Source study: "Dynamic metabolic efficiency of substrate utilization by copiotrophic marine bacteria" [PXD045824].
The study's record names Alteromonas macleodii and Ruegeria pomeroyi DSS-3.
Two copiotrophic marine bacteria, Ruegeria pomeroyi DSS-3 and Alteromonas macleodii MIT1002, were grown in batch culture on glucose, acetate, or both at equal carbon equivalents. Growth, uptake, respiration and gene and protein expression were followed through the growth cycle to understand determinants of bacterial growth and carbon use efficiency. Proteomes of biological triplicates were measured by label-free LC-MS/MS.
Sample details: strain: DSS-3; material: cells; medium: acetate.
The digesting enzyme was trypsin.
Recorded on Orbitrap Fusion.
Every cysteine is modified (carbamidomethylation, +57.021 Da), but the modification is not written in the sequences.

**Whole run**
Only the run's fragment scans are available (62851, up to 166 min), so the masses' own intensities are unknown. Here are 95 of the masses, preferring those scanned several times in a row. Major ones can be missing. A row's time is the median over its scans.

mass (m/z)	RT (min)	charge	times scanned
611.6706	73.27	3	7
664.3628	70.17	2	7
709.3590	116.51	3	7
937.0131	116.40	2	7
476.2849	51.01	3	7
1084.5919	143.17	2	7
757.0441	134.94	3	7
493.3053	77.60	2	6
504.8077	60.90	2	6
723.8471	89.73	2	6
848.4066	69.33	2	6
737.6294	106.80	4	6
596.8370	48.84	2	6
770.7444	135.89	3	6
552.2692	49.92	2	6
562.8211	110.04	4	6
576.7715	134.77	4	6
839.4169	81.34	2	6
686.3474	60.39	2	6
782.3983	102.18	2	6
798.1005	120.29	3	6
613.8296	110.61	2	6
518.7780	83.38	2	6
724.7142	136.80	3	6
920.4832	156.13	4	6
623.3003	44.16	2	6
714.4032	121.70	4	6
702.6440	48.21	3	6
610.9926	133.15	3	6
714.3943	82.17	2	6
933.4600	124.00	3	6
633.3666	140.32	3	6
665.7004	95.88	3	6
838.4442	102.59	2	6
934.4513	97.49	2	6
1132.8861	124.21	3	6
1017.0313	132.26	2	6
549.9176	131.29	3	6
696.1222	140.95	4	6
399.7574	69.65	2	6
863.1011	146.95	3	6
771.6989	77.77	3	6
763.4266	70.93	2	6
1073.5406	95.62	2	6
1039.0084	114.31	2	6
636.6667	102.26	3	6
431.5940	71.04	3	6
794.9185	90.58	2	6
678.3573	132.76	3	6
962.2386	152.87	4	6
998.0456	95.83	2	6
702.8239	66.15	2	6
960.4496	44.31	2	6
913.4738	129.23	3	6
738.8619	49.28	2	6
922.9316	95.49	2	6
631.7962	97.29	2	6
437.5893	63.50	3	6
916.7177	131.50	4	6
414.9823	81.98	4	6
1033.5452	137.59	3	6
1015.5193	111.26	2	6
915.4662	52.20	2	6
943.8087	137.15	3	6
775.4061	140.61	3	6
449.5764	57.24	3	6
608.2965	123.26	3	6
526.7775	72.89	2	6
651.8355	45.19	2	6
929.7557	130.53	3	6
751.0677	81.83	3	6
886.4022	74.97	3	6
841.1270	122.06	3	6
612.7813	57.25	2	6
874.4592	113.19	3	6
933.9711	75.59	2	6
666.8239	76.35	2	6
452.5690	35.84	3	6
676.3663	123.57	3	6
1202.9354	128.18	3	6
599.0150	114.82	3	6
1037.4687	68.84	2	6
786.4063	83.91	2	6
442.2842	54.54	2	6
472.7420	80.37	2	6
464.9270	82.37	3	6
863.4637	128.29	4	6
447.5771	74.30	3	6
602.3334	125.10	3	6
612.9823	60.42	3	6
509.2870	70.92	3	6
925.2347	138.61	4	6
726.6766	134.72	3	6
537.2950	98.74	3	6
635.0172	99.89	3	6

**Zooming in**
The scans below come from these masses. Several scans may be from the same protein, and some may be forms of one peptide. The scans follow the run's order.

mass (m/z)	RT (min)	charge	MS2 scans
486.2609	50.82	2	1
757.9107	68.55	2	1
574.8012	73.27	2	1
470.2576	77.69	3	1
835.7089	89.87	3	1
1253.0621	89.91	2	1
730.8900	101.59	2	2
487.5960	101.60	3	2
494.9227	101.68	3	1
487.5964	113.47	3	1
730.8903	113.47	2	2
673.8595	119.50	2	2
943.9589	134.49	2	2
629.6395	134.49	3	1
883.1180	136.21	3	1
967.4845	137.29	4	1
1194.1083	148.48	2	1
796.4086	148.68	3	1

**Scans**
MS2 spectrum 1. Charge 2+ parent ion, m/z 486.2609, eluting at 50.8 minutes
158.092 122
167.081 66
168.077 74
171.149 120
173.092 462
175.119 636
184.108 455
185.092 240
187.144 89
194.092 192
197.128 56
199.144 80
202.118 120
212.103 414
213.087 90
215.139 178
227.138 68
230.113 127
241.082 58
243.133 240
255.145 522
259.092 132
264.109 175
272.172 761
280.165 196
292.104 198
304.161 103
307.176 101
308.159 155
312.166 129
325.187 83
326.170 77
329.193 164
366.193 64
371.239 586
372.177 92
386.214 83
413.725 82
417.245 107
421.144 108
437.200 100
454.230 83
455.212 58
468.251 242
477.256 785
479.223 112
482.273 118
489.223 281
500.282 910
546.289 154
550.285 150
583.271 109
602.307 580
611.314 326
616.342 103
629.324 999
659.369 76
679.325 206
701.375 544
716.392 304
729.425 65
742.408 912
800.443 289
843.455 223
Matches:
1) QTLEEVPR [99%]
From: tRNA (guanine-N(7)-)-methyltransferase (trmB, Q5LLK8)
Fragment annotation: [(158.092, "y1-NH3"), (175.119, "y1"), (187.144, "internal-TL-CO"), (197.128, "internal-VP"), (202.118, "a2"), (212.103, "b2-H2O"), (213.087, "b2-NH3"), (215.139, "internal-TL"), (230.113, "b2"), (241.082, "internal-EE-H2O"), (243.133, "internal-LE"), (255.145, "y2-NH3"), (259.092, "internal-EE"), (272.172, "y2"), (325.187, "b3-H2O"), (326.170, "b3-NH3"), (371.239, "y3"), (372.177, "internal-LEE"), (454.230, "b4-H2O"), (455.212, "b4-NH3"), (477.256, "p-H2O++"), (482.273, "y4-H2O"), (500.282, "y4"), (583.271, "b5-H2O"), (611.314, "y5-H2O"), (629.324, "y5"), (742.408, "y6"), (843.455, "y7")]
Likely interfering peptide: AGQGLEIER (2+, m/z 486.76): y2 304.161, y3 417.245, y4 546.289, y5 659.369, y6 716.392

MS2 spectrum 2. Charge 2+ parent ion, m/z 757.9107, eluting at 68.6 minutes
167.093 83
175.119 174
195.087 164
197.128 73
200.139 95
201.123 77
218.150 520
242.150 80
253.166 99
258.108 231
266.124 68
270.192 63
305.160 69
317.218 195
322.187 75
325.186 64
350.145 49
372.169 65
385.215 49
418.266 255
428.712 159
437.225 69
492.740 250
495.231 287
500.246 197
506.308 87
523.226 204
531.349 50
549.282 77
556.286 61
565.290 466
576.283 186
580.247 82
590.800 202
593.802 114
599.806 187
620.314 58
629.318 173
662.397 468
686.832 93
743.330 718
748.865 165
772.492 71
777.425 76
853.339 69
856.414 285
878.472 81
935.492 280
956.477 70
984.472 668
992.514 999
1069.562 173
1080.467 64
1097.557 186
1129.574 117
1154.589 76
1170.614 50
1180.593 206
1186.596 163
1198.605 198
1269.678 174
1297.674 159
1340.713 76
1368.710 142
Matches:
1) LRDDAGDLQITVAK [99%]
From: Na(+)-translocating NADH-quinone reductase subunit C (nqrC, Q5LLI9)
Fragment annotation: [(200.139, "y2-H2O"), (201.123, "y2-NH3"), (218.150, "y2"), (242.150, "internal-LQ"), (253.166, "b2-NH3"), (270.192, "b2"), (317.218, "y3"), (372.169, "b7++"), (385.215, "b3"), (418.266, "y4"), (428.712, "b8++"), (492.740, "b9++"), (500.246, "b4"), (531.349, "y5"), (549.282, "b10++"), (590.800, "b11-H2O++"), (599.806, "b11++"), (743.330, "b7"), (772.492, "y7"), (856.414, "b8"), (956.477, "a9"), (984.472, "b9"), (1069.562, "a10"), (1097.557, "b10"), (1170.614, "a11"), (1180.593, "b11-H2O"), (1198.605, "b11"), (1269.678, "a12"), (1297.674, "b12"), (1340.713, "a13"), (1368.710, "b13")]
Likely interfering peptide: AADAGHGGTDGVALFR (2+, m/z 757.87): y1 175.119, b3 258.108, y2 322.187, y4 506.308, b6 523.226, b7 580.247, y6 662.397, y7 777.425, b10 853.339, y8 878.472, y9 935.492, y10 992.514, b13 1080.467, y11 1129.574, y12 1186.596

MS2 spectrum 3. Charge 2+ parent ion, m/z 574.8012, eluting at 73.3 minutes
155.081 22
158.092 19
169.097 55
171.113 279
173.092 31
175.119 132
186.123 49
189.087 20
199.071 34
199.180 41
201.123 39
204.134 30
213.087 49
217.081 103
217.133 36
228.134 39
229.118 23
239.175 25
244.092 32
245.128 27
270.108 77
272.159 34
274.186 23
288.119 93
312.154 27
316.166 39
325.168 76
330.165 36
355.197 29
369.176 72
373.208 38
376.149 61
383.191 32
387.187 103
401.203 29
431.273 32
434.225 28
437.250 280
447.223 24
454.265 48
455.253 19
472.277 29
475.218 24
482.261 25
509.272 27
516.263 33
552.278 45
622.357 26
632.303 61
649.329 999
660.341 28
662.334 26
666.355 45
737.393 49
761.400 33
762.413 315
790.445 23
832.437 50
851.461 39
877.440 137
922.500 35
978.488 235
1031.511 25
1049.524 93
Matches:
1) VATDIPDYVR [99%]
From: tRNA (guanine-N(7)-)-methyltransferase (trmB, Q5LLK8)
Fragment annotation: [(155.081, "internal-AT-H2O"), (158.092, "y1-NH3"), (171.113, "b2"), (173.092, "internal-AT"), (175.119, "y1"), (189.087, "internal-TD-CO"), (199.071, "internal-TD-H2O"), (201.123, "internal-DI-CO"), (213.087, "internal-PD"), (217.081, "internal-TD"), (229.118, "internal-DI"), (270.108, "internal-ATD-H2O"), (272.159, "b3"), (274.186, "y2"), (288.119, "internal-ATD"), (312.154, "internal-TDI-H2O"), (316.166, "y5-H2O++"), (325.168, "y5++"), (330.165, "internal-TDI"), (369.176, "b4-H2O"), (376.149, "internal-PDY"), (387.187, "b4"), (401.203, "internal-ATDI"), (437.250, "y3"), (475.218, "internal-PDYV"), (482.261, "b5-H2O"), (516.263, "y9-H2O++"), (552.278, "y4"), (632.303, "y5-NH3"), (649.329, "y5"), (762.413, "y6"), (877.440, "y7"), (978.488, "y8"), (1031.511, "y9-H2O"), (1049.524, "y9")]
Likely interfering peptide: APFAVEVTEGK (2+, m/z 574.30): b2 169.097, y2 204.134, y4 434.225, y6 662.334, y7 761.400, y8 832.437

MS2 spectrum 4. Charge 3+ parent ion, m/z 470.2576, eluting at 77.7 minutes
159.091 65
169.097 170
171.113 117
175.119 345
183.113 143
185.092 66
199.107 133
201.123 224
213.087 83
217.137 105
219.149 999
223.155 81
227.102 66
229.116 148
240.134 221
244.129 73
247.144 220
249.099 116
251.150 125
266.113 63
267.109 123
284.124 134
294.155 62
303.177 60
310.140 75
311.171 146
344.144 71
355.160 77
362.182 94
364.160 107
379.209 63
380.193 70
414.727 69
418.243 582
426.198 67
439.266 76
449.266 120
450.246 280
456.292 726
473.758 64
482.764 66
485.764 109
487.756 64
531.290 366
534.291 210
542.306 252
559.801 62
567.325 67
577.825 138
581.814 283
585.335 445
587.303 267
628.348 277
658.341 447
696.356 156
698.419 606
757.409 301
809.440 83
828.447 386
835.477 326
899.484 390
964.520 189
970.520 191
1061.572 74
Matches:
1) FVTPEHLEPLAR [99%]
From: tRNA (guanine-N(7)-)-methyltransferase (trmB, Q5LLK8)
Fragment annotation: [(171.113, "internal-TP-CO"), (175.119, "y1"), (183.113, "internal-VT-H2O"), (199.107, "internal-TP"), (201.123, "internal-VT"), (219.149, "a2"), (223.155, "internal-HL-CO"), (227.102, "internal-PE"), (247.144, "b2"), (249.099, "internal-EH-H2O"), (251.150, "internal-HL"), (267.109, "internal-EH"), (362.182, "internal-EHL-H2O"), (364.160, "internal-PEH"), (380.193, "internal-EHL"), (418.243, "y7++"), (439.266, "y4-NH3"), (456.292, "y4"), (473.758, "y8-H2O++"), (482.764, "y8++"), (531.290, "y9++"), (567.325, "y5-H2O"), (581.814, "y10++"), (585.335, "y5"), (698.419, "y6"), (835.477, "y7"), (964.520, "y8"), (1061.572, "y9")]
Likely interfering peptide: LDDPAAAVAHFQR (3+, m/z 470.91): b2 229.116, y2 303.177, b3 344.144, y3 450.246, y4 587.303, y5 658.341, y6 757.409, y7 828.447, y8 899.484, y9 970.520

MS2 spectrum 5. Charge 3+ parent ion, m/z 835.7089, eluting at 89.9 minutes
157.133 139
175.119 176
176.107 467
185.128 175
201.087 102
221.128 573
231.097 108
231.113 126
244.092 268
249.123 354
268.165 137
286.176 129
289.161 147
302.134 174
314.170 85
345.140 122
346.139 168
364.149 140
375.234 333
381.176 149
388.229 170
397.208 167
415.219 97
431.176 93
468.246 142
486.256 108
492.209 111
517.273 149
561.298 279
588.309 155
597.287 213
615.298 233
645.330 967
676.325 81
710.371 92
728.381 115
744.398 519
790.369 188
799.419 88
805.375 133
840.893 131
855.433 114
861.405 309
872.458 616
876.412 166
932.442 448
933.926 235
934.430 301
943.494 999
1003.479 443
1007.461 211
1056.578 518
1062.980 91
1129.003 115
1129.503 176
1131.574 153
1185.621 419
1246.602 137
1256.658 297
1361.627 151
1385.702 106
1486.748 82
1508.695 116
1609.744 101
Matches:
1) FTDQFDAATFDDKAAANDADLSR [99%]
From: Na(+)-translocating NADH-quinone reductase subunit C (nqrC, Q5LLI9)
Fragment annotation: [(175.119, "y1"), (221.128, "a2"), (231.113, "b2-H2O"), (249.123, "b2"), (345.140, "internal-TDQ"), (346.139, "b3-H2O"), (364.149, "b3"), (375.234, "y3"), (492.209, "b4"), (561.298, "y5"), (676.325, "y6"), (790.369, "y7"), (805.375, "y15++"), (840.893, "y16++"), (861.405, "y8"), (876.412, "y17++"), (932.442, "y9"), (933.926, "y18++"), (934.430, "y18++ isotope"), (1003.479, "y10"), (1007.461, "y19++"), (1062.980, "y20-NH3++"), (1129.003, "y21++"), (1129.503, "y21++ isotope"), (1131.574, "y11"), (1246.602, "y12"), (1361.627, "y13"), (1508.695, "y14"), (1609.744, "y15")]
Likely interfering peptide: ALTEAELAQVGAEVNR (2+, m/z 835.94): b2 185.128, b3 286.176, y2 289.161, y3 388.229, b4 415.219, b5 486.256, y4 517.273, y5 588.309, b6 615.298, y6 645.330, b7 728.381, y7 744.398, b8 799.419, y8 872.458, y9 943.494, y10 1056.578, y11 1185.621, y12 1256.658, y13 1385.702, y14 1486.748

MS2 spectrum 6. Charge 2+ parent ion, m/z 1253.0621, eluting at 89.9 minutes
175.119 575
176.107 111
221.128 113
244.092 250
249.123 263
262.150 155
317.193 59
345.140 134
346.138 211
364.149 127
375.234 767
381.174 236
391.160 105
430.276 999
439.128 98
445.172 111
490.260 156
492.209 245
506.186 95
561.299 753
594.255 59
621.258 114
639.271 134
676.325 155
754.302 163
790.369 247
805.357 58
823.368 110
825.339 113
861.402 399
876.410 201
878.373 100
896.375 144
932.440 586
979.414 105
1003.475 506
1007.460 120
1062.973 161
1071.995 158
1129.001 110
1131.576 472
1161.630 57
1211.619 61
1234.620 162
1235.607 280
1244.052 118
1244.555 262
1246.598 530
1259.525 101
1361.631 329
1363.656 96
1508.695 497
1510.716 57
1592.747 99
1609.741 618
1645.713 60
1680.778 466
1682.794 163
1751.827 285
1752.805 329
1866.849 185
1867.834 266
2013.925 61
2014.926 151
The same neutral mass as scan 5, in a different charge state and at about the same time. The peaks in common include that scan's y11, y12, y13, y14, y15, y17++, y19++ and y21++.
Matches:
1) FTDQFDAATFDDKAAANDADLSR [99%]
From: Na(+)-translocating NADH-quinone reductase subunit C (nqrC, Q5LLI9)
Fragment annotation: [(175.119, "y1"), (221.128, "a2"), (244.092, "internal-DQ"), (249.123, "b2"), (262.150, "y2"), (345.140, "internal-TDQ"), (346.138, "b3-H2O"), (364.149, "b3"), (375.234, "y3"), (391.160, "internal-DQF"), (490.260, "y4"), (492.209, "b4"), (506.186, "internal-DQFD"), (561.299, "y5"), (639.271, "b5"), (676.325, "y6"), (754.302, "b6"), (790.369, "y7"), (825.339, "b7"), (861.402, "y8"), (876.410, "y17++"), (878.373, "b8-H2O"), (896.375, "b8"), (932.440, "y9"), (979.414, "b9-H2O"), (1003.475, "y10"), (1007.460, "y19++"), (1062.973, "y20-NH3++"), (1129.001, "y21++"), (1131.576, "y11"), (1244.052, "p-H2O++"), (1244.555, "p-NH3++"), (1246.598, "y12"), (1259.525, "b11"), (1361.631, "y13"), (1508.695, "y14"), (1609.741, "y15"), (1680.778, "y16"), (1751.827, "y17"), (1866.849, "y18"), (2013.925, "y19")]

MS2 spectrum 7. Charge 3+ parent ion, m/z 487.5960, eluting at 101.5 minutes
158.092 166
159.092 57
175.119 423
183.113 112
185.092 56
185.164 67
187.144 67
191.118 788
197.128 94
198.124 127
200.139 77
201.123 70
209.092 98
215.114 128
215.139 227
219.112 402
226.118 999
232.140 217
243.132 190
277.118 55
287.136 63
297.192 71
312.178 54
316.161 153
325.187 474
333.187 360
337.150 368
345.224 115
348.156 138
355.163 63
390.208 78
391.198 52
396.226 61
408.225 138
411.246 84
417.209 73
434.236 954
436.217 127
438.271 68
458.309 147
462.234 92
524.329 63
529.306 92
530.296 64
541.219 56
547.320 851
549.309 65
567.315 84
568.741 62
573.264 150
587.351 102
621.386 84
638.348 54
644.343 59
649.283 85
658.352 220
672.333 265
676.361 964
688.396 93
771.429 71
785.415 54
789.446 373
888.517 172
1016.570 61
Matches:
1) AFEPQVLELTTGR [99%]
From: Na(+)-translocating NADH-quinone reductase subunit C (nqrC, Q5LLI9)
Fragment annotation: [(158.092, "y1-NH3"), (175.119, "y1"), (187.144, "internal-LT-CO"), (191.118, "a2"), (197.128, "internal-LT-H2O"), (198.124, "internal-PQ-CO"), (215.114, "y2-NH3"), (215.139, "internal-LT"), (219.112, "b2"), (226.118, "internal-PQ"), (232.140, "y2"), (243.132, "internal-LE"), (277.118, "internal-FE"), (316.161, "y3-NH3"), (325.187, "internal-PQV"), (333.187, "y3"), (337.150, "internal-EPQ-H2O"), (348.156, "b3"), (355.163, "internal-EPQ"), (417.209, "y4-NH3"), (434.236, "y4"), (438.271, "internal-PQVL"), (529.306, "y5-H2O"), (530.296, "y5-NH3"), (547.320, "y5"), (567.315, "internal-PQVLE"), (573.264, "b5"), (644.343, "a6"), (658.352, "y6-H2O"), (672.333, "b6"), (676.361, "y6"), (771.429, "y7-H2O"), (785.415, "b7"), (789.446, "y7"), (888.517, "y8"), (1016.570, "y9")]

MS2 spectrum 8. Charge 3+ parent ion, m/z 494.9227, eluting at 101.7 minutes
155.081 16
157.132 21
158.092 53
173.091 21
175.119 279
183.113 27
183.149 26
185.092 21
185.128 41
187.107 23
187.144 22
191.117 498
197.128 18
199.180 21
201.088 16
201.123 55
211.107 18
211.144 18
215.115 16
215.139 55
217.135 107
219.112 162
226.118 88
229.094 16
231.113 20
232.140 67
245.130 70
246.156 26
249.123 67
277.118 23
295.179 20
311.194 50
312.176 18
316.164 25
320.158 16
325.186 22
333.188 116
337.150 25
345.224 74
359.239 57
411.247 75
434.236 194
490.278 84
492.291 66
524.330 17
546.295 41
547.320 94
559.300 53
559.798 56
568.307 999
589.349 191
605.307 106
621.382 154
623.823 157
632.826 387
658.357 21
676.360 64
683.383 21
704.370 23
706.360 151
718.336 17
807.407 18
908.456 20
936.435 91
Against scan 7, this peptide measures about 21.98 Da heavier. Recurring here: scan 7's b2, y1, y2, y3, y4, y5 and y6. Moved by the same mass: that scan's b7 to 807.407.
Matches:
1) AFEPQVLELTTGR with a sodium ion in place of a proton (+21.982 Da) (unlocalised) [90%]
From: Na(+)-translocating NADH-quinone reductase subunit C (nqrC, Q5LLI9)
Fragment annotation: [(158.092, "y1-NH3"), (175.119, "y1"), (187.144, "internal-LT-CO"), (191.117, "a2"), (197.128, "internal-LT-H2O"), (215.115, "y2-NH3"), (215.139, "internal-LT"), (219.112, "b2"), (226.118, "internal-PQ"), (232.140, "y2"), (316.164, "y3-NH3"), (325.186, "internal-PQV"), (333.188, "y3"), (434.236, "y4"), (547.320, "y5"), (623.823, "y11-H2O++"), (632.826, "y11++"), (658.357, "y6-H2O"), (676.360, "y6"), (706.360, "y12++"), (807.407, "b7"), (936.435, "b8")]

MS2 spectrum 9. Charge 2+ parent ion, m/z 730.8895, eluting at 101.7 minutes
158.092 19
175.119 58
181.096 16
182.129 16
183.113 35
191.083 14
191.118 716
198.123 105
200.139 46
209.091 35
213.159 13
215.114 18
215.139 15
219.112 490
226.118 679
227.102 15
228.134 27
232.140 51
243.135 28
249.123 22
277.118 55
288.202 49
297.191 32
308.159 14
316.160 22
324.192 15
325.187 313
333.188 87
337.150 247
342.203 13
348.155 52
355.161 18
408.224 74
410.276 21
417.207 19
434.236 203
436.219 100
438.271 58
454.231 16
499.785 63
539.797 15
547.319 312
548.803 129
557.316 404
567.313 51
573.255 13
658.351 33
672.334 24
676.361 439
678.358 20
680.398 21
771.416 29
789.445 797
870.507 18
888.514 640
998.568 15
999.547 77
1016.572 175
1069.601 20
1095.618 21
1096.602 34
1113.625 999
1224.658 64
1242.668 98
The same neutral mass as scan 7, in a different charge state and at about the same time. Shared peaks include that scan's y2, y3, y4, y5, y6, y7, y8 and y9.
Matches:
1) AFEPQVLELTTGR [99%]
From: Na(+)-translocating NADH-quinone reductase subunit C (nqrC, Q5LLI9)
Fragment annotation: [(158.092, "y1-NH3"), (175.119, "y1"), (191.118, "a2"), (198.123, "internal-PQ-CO"), (200.139, "internal-QV-CO"), (209.091, "internal-EP-H2O"), (213.159, "internal-VL"), (215.114, "y2-NH3"), (215.139, "internal-LT"), (219.112, "b2"), (226.118, "internal-PQ"), (227.102, "internal-EP"), (228.134, "internal-QV"), (232.140, "y2"), (243.135, "internal-LE"), (249.123, "internal-FE-CO"), (277.118, "internal-FE"), (316.160, "y3-NH3"), (324.192, "internal-VLE-H2O"), (325.187, "internal-PQV"), (333.188, "y3"), (337.150, "internal-EPQ-H2O"), (342.203, "internal-VLE"), (348.155, "b3"), (355.161, "internal-EPQ"), (417.207, "y4-NH3"), (434.236, "y4"), (438.271, "internal-PQVL"), (454.231, "internal-EPQV"), (499.785, "y9-H2O++"), (547.319, "y5"), (548.803, "y10-NH3++"), (557.316, "y10++"), (567.313, "internal-PQVLE"), (658.351, "y6-H2O"), (672.334, "b6"), (676.361, "y6"), (680.398, "internal-PQVLEL"), (789.445, "y7"), (870.507, "y8-H2O"), (888.514, "y8"), (998.568, "y9-H2O"), (999.547, "y9-NH3"), (1016.572, "y9"), (1095.618, "y10-H2O"), (1096.602, "y10-NH3"), (1113.625, "y10"), (1224.658, "y11-H2O"), (1242.668, "y11")]

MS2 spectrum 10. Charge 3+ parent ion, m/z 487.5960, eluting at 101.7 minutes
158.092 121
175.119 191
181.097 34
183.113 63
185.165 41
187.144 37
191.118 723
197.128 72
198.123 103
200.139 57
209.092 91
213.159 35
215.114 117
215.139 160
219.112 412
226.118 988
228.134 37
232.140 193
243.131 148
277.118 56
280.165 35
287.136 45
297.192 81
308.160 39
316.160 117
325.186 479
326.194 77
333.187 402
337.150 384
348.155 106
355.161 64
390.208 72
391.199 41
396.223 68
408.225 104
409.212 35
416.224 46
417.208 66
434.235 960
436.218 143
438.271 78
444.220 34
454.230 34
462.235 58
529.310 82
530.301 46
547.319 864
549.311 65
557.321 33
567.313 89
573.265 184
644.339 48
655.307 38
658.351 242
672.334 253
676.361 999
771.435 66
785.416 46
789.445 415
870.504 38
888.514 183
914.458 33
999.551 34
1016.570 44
Same precursor as scan 7 and at about the same time. The peaks in common include scan 7's y2, y3, y4, y5, y6, y7, y8 and y9.
Matches:
1) AFEPQVLELTTGR [99%]
From: Na(+)-translocating NADH-quinone reductase subunit C (nqrC, Q5LLI9)
Fragment annotation: [(158.092, "y1-NH3"), (175.119, "y1"), (185.165, "internal-VL-CO"), (187.144, "internal-LT-CO"), (191.118, "a2"), (197.128, "internal-LT-H2O"), (198.123, "internal-PQ-CO"), (200.139, "internal-QV-CO"), (213.159, "internal-VL"), (215.114, "y2-NH3"), (215.139, "internal-LT"), (219.112, "b2"), (226.118, "internal-PQ"), (228.134, "internal-QV"), (232.140, "y2"), (243.131, "internal-LE"), (277.118, "internal-FE"), (316.160, "y3-NH3"), (325.186, "internal-PQV"), (333.187, "y3"), (337.150, "internal-EPQ-H2O"), (348.155, "b3"), (355.161, "internal-EPQ"), (416.224, "y4-H2O"), (417.208, "y4-NH3"), (434.235, "y4"), (438.271, "internal-PQVL"), (454.230, "internal-EPQV"), (529.310, "y5-H2O"), (547.319, "y5"), (557.321, "y10++"), (567.313, "internal-PQVLE"), (573.265, "b5"), (644.339, "a6"), (655.307, "b6-NH3"), (658.351, "y6-H2O"), (672.334, "b6"), (676.361, "y6"), (771.435, "y7-H2O"), (785.416, "b7"), (789.445, "y7"), (870.504, "y8-H2O"), (888.514, "y8"), (914.458, "b8"), (999.551, "y9-NH3"), (1016.570, "y9")]

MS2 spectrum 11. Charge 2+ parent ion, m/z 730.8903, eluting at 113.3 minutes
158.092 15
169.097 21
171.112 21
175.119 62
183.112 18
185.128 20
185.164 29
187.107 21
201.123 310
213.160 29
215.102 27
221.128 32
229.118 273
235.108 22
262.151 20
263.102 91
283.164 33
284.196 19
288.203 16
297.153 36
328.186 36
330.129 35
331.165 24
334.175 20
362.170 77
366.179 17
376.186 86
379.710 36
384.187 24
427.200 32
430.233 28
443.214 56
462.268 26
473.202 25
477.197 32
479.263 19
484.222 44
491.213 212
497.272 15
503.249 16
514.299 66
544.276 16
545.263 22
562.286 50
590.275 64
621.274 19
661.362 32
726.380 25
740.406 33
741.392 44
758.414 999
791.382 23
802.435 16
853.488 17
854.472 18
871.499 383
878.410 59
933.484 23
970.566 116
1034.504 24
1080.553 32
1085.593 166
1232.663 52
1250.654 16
Matches:
1) DLFDVLPAQSISR [99%]
From: tRNA (guanine-N(7)-)-methyltransferase (trmB, Q5LLK8)
Fragment annotation: [(158.092, "y1-NH3"), (169.097, "internal-PA"), (175.119, "y1"), (185.164, "internal-VL-CO"), (187.107, "internal-DV-CO"), (201.123, "a2"), (213.160, "internal-VL"), (215.102, "internal-DV"), (229.118, "b2"), (235.108, "internal-FD-CO"), (262.151, "y2"), (263.102, "internal-FD"), (297.153, "internal-PAQ"), (328.186, "internal-DVL"), (362.170, "internal-FDV"), (376.186, "b3"), (379.710, "y7++"), (384.187, "internal-PAQS"), (462.268, "y4"), (473.202, "b4-H2O"), (491.213, "b4"), (497.272, "internal-PAQSI"), (661.362, "y6"), (740.406, "y7-H2O"), (741.392, "y7-NH3"), (758.414, "y7"), (853.488, "y8-H2O"), (854.472, "y8-NH3"), (871.499, "y8"), (970.566, "y9"), (1085.593, "y10"), (1232.663, "y11")]

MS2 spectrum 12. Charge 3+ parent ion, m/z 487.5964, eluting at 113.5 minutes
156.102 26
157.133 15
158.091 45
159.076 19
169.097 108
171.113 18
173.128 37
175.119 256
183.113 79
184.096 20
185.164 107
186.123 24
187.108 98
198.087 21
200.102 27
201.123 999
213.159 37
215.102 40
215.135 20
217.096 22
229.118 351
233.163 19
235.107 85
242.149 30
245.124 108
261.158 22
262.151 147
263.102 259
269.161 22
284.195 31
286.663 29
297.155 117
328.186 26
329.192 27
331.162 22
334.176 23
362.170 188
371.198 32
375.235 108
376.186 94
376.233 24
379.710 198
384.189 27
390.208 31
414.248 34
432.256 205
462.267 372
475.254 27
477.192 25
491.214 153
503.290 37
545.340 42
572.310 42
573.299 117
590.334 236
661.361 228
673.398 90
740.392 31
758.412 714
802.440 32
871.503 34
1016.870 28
Same neutral mass as scan 11, at another charge and at about the same time. The peaks in common include that scan's b4, y1, y2, y4, y6, y7, y7++ and y8.
Matches:
1) DLFDVLPAQSISR [99%]
From: tRNA (guanine-N(7)-)-methyltransferase (trmB, Q5LLK8)
Fragment annotation: [(158.091, "y1-NH3"), (169.097, "internal-PA"), (175.119, "y1"), (185.164, "internal-VL-CO"), (187.108, "internal-DV-CO"), (200.102, "internal-AQ"), (201.123, "a2"), (213.159, "internal-VL"), (215.102, "internal-DV"), (229.118, "b2"), (233.163, "internal-LF-CO"), (235.107, "internal-FD-CO"), (245.124, "y2-NH3"), (261.158, "internal-LF"), (262.151, "y2"), (263.102, "internal-FD"), (286.663, "y5-H2O++"), (297.155, "internal-PAQ"), (328.186, "internal-DVL"), (362.170, "internal-FDV"), (371.198, "y7-NH3++"), (375.235, "y3"), (376.186, "b3"), (379.710, "y7++"), (384.189, "internal-PAQS"), (462.267, "y4"), (475.254, "internal-LFDV"), (491.214, "b4"), (572.310, "y5-H2O"), (573.299, "y5-NH3"), (661.361, "y6"), (758.412, "y7"), (871.503, "y8")]

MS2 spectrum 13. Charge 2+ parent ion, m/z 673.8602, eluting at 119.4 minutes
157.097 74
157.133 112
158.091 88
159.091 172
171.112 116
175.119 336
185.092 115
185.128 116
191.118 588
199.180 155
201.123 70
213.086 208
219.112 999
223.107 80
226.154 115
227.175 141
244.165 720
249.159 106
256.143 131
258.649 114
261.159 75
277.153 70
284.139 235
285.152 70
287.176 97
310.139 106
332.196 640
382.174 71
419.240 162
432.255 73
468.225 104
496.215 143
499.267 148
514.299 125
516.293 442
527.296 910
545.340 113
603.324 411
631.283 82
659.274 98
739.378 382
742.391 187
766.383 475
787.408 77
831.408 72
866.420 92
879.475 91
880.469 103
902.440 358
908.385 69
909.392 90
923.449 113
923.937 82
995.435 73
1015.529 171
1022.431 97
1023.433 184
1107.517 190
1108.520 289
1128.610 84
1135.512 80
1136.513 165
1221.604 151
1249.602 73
Matches:
1) AFLLYPDPWPK [99%]
From: tRNA (guanine-N(7)-)-methyltransferase (trmB, Q5LLK8)
Fragment annotation: [(159.091, "Imm-W"), (185.092, "internal-PD-CO"), (191.118, "a2"), (199.180, "internal-LL-CO"), (213.086, "internal-PD"), (219.112, "b2"), (226.154, "y2-H2O"), (227.175, "internal-LL"), (244.165, "y2"), (249.159, "internal-LY-CO"), (256.143, "internal-PW-CO"), (261.159, "internal-FL"), (277.153, "internal-LY"), (284.139, "internal-PW"), (310.139, "internal-PDP"), (332.196, "b3"), (496.215, "internal-PDPW"), (527.296, "y4"), (739.378, "y6"), (902.440, "y7"), (1015.529, "y8"), (1128.610, "y9")]

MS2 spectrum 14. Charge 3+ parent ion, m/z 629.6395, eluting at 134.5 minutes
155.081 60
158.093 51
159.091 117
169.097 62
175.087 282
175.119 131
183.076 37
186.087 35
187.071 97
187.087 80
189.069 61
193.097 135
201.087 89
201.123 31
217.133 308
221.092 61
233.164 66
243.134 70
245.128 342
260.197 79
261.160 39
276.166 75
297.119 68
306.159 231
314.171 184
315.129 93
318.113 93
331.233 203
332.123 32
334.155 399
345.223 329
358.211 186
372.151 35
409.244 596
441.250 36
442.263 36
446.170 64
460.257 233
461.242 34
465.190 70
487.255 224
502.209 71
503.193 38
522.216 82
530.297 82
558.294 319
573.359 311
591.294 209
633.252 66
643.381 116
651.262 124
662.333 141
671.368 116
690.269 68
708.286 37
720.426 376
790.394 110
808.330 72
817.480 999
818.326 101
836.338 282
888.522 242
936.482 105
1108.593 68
Matches:
1) FWMGEQGYAPFLEALK [99%]
From: Na(+)-translocating NADH-quinone reductase subunit C (nqrC, Q5LLI9)
Fragment annotation: [(158.093, "internal-QG-CO"), (159.091, "Imm-W"), (169.097, "internal-AP"), (183.076, "internal-EA-H2O"), (186.087, "internal-QG"), (187.071, "internal-GE"), (189.069, "internal-MG"), (193.097, "internal-GY-CO"), (201.087, "internal-EA"), (217.133, "internal-PF-CO"), (221.092, "internal-GY"), (233.164, "internal-FL-CO"), (243.134, "internal-LE"), (245.128, "internal-PF"), (260.197, "y2"), (261.160, "internal-FL"), (297.119, "internal-GEQ-H2O"), (306.159, "a2"), (314.171, "internal-LEA"), (315.129, "internal-GEQ"), (318.113, "internal-MGE"), (331.233, "y3"), (334.155, "b2"), (358.211, "internal-PFL"), (372.151, "internal-GEQG"), (409.244, "y7++"), (442.263, "y4-H2O"), (446.170, "internal-MGEQ"), (461.242, "internal-FLEA"), (465.190, "b3"), (487.255, "internal-PFLE"), (522.216, "b4"), (558.294, "internal-PFLEA"), (573.359, "y5"), (633.252, "b5-H2O"), (651.262, "b5"), (720.426, "y6"), (817.480, "y7"), (818.326, "b7-H2O"), (836.338, "b7"), (888.522, "y8"), (1108.593, "y10")]

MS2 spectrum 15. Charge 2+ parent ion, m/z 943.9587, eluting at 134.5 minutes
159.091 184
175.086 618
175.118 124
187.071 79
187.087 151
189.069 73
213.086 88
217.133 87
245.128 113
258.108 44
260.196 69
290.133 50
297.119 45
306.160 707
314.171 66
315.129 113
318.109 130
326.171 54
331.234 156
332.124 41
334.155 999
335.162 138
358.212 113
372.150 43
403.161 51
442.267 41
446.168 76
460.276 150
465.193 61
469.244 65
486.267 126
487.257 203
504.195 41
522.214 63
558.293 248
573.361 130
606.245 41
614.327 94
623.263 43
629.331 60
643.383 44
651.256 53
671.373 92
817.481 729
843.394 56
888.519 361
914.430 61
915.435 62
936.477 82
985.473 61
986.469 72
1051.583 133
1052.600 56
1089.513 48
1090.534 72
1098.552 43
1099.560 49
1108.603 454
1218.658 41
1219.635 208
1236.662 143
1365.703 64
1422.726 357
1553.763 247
Same neutral mass as scan 14, at another charge and at about the same time. Recurring here: that scan's b4, b5, y2, y3, y5, y7, y8 and y10.
Matches:
1) FWMGEQGYAPFLEALK [99%]
From: Na(+)-translocating NADH-quinone reductase subunit C (nqrC, Q5LLI9)
Fragment annotation: [(159.091, "Imm-W"), (187.071, "internal-GE"), (189.069, "internal-MG"), (217.133, "internal-PF-CO"), (245.128, "internal-PF"), (258.108, "internal-EQ"), (260.196, "y2"), (297.119, "internal-GEQ-H2O"), (306.160, "a2"), (314.171, "internal-LEA"), (315.129, "internal-GEQ"), (318.109, "internal-MGE"), (331.234, "y3"), (334.155, "b2"), (358.212, "internal-PFL"), (372.150, "internal-GEQG"), (442.267, "y4-H2O"), (446.168, "internal-MGEQ"), (460.276, "y4"), (465.193, "b3"), (487.257, "internal-PFLE"), (522.214, "b4"), (558.293, "internal-PFLEA"), (573.361, "y5"), (623.263, "a5"), (651.256, "b5"), (671.373, "internal-PFLEAL"), (817.481, "y7"), (888.519, "y8"), (1051.583, "y9"), (1108.603, "y10"), (1218.658, "y11-H2O"), (1219.635, "y11-NH3"), (1236.662, "y11"), (1365.703, "y12"), (1422.726, "y13"), (1553.763, "y14")]

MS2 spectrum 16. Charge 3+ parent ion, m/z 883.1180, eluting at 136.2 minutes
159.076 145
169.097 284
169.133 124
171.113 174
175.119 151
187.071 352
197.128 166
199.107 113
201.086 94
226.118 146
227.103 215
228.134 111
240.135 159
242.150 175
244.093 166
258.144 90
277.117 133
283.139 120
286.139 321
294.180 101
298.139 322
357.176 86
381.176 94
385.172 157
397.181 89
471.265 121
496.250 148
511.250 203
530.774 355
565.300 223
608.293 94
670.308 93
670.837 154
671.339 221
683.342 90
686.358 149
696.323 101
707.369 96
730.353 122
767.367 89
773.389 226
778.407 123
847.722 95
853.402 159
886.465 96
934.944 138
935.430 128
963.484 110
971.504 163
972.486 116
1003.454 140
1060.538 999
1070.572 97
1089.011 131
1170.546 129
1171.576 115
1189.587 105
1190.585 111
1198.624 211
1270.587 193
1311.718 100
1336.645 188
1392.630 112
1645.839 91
Matches:
1) DKQMNILQVAGLFEPGQNVAEAFK [90%]
From: Na(+)-translocating NADH-quinone reductase subunit C (nqrC, Q5LLI9)
Fragment annotation: [(226.118, "b2-H2O"), (227.103, "b2-NH3"), (228.134, "internal-VAG"), (242.150, "internal-AGL"), (283.139, "internal-PGQ"), (294.180, "y2"), (397.181, "internal-PGQN"), (496.250, "internal-PGQNV"), (530.774, "y10++"), (565.300, "y5"), (730.353, "b6"), (778.407, "y7"), (963.484, "y9"), (971.504, "b8"), (1060.538, "y10"), (1070.572, "b9"), (1171.576, "y11-H2O"), (1189.587, "y11"), (1190.585, "y11 isotope"), (1198.624, "b11"), (1311.718, "b12"), (1336.645, "y12")]

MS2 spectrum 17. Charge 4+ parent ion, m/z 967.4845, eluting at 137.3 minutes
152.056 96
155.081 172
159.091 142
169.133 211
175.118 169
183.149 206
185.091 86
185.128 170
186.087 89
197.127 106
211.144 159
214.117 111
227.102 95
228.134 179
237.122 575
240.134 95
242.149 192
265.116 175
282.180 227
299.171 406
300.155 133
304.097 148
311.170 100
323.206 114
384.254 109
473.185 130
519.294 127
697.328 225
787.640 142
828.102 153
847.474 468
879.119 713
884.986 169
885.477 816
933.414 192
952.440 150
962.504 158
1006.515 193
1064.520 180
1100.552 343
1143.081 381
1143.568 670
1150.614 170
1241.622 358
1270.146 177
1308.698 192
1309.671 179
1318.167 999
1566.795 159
Matches:
1) TYLDEDLTPLAPGPVSWQDNPTRQPLDLNALFGGR [60%]
2) something unlisted [40%]
From: tRNA (guanine-N(7)-)-methyltransferase (trmB, Q5LLK8), if the peptide is right
Fragment annotation: [(155.081, "internal-PG"), (159.091, "Imm-W"), (169.133, "internal-PV-CO"), (175.118, "y1"), (183.149, "internal-PL-CO"), (185.128, "internal-LA"), (186.087, "internal-NA"), (197.127, "internal-PV"), (211.144, "internal-PL"), (228.134, "internal-LN"), (237.122, "a2"), (265.116, "b2"), (282.180, "internal-PLA"), (299.171, "internal-LNA"), (473.185, "internal-LDED"), (847.474, "y8"), (879.119, "y24+++"), (884.986, "y16++"), (933.414, "b8-H2O"), (962.504, "y9"), (1006.515, "y18++"), (1143.081, "y20++"), (1143.568, "b10-H2O"), (1309.671, "y24-NH3++"), (1318.167, "y24++")]

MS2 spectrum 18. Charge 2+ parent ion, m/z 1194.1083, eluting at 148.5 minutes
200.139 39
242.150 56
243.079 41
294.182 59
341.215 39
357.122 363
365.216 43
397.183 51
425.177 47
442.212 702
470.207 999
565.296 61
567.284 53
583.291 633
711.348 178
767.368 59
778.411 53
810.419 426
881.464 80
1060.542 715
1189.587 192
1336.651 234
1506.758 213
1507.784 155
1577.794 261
Compared with scan 16, the neutral mass is about 260.13 Da lighter. The peaks in common include scan 16's y2, y5, y7, y10, y11 and y12.
Matches:
1) (pyro)-QMNILQVAGLFEPGQNVAEAFK [99%]
From: Na(+)-translocating NADH-quinone reductase subunit C (nqrC, Q5LLI9)
Fragment annotation: [(242.150, "internal-LQ"), (243.079, "b2"), (294.182, "y2"), (341.215, "internal-NIL"), (357.122, "b3"), (365.216, "y3"), (397.183, "internal-PGQN"), (442.212, "a4"), (470.207, "b4"), (565.296, "y5"), (567.284, "internal-PGQNVA"), (583.291, "b5"), (711.348, "b6"), (778.411, "y7"), (810.419, "b7"), (881.464, "b8"), (1060.542, "y10"), (1189.587, "y11"), (1336.651, "y12"), (1506.758, "y14"), (1577.794, "y15")]

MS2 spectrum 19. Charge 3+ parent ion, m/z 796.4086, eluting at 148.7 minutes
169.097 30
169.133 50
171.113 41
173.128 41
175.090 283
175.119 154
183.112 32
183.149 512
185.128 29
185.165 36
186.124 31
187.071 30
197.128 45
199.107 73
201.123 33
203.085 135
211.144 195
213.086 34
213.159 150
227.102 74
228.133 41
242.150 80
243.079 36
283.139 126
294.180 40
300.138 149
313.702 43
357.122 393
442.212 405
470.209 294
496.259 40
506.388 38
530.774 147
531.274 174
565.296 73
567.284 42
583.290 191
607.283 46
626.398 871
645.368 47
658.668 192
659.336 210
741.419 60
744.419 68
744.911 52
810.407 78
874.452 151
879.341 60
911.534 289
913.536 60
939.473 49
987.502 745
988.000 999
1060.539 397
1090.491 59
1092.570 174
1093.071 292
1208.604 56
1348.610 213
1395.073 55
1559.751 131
Same neutral mass as scan 18, in a different charge state and at about the same time. Recurring here: scan 18's b2, b3, b4, b5, y2, y5 and y10.
Matches:
1) (pyro)-QMNILQVAGLFEPGQNVAEAFK [90%]
From: Na(+)-translocating NADH-quinone reductase subunit C (nqrC, Q5LLI9)
Fragment annotation: [(183.112, "y3++"), (243.079, "b2"), (294.180, "y2"), (357.122, "b3"), (442.212, "a4"), (470.209, "b4"), (530.774, "y10++"), (531.274, "y10++ isotope"), (565.296, "y5"), (583.290, "b5"), (1060.539, "y10")]

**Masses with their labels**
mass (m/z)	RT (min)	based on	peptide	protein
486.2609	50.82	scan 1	QTLEEVPR	trmB
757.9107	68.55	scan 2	LRDDAGDLQITVAK	nqrC
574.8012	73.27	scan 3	VATDIPDYVR	trmB
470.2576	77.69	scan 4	FVTPEHLEPLAR	trmB
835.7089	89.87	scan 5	FTDQFDAATFDDKAAANDADLSR	nqrC
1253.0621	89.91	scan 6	FTDQFDAATFDDKAAANDADLSR	nqrC
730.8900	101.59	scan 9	AFEPQVLELTTGR	nqrC
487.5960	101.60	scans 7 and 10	AFEPQVLELTTGR	nqrC
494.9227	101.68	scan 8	AFEPQVLELTTGR with a sodium ion in place of a proton (+21.982 Da) (unlocalised)	nqrC
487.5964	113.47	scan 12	DLFDVLPAQSISR	trmB
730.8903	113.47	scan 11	DLFDVLPAQSISR	trmB
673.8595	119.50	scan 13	AFLLYPDPWPK	trmB
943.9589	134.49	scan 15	FWMGEQGYAPFLEALK	nqrC
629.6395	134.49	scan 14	FWMGEQGYAPFLEALK	nqrC
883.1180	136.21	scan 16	DKQMNILQVAGLFEPGQNVAEAFK	nqrC
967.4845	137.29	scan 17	TYLDEDLTPLAPGPVSWQDNPTRQPLDLNALFGGR (uncertain)	trmB, if the peptide is right
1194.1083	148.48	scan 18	(pyro)-QMNILQVAGLFEPGQNVAEAFK	nqrC
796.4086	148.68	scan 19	(pyro)-QMNILQVAGLFEPGQNVAEAFK	nqrC

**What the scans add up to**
- Scans 1, 3, 4, 11, 12 and 13: 5 peptides of tRNA (guanine-N(7)-)-methyltransferase (trmB, Q5LLK8). These scans cover residues 122-145, 153-164 and 174-191 of its 237 residues. Scan 17 may belong here too.
- Scans 2, 5, 6, 7, 8, 9, 10, 14, 15, 16, 18 and 19: 6 peptides of Na(+)-translocating NADH-quinone reductase subunit C (nqrC, Q5LLI9). These scans cover residues 57-116, 205-218 and 248-263 of its 267 residues.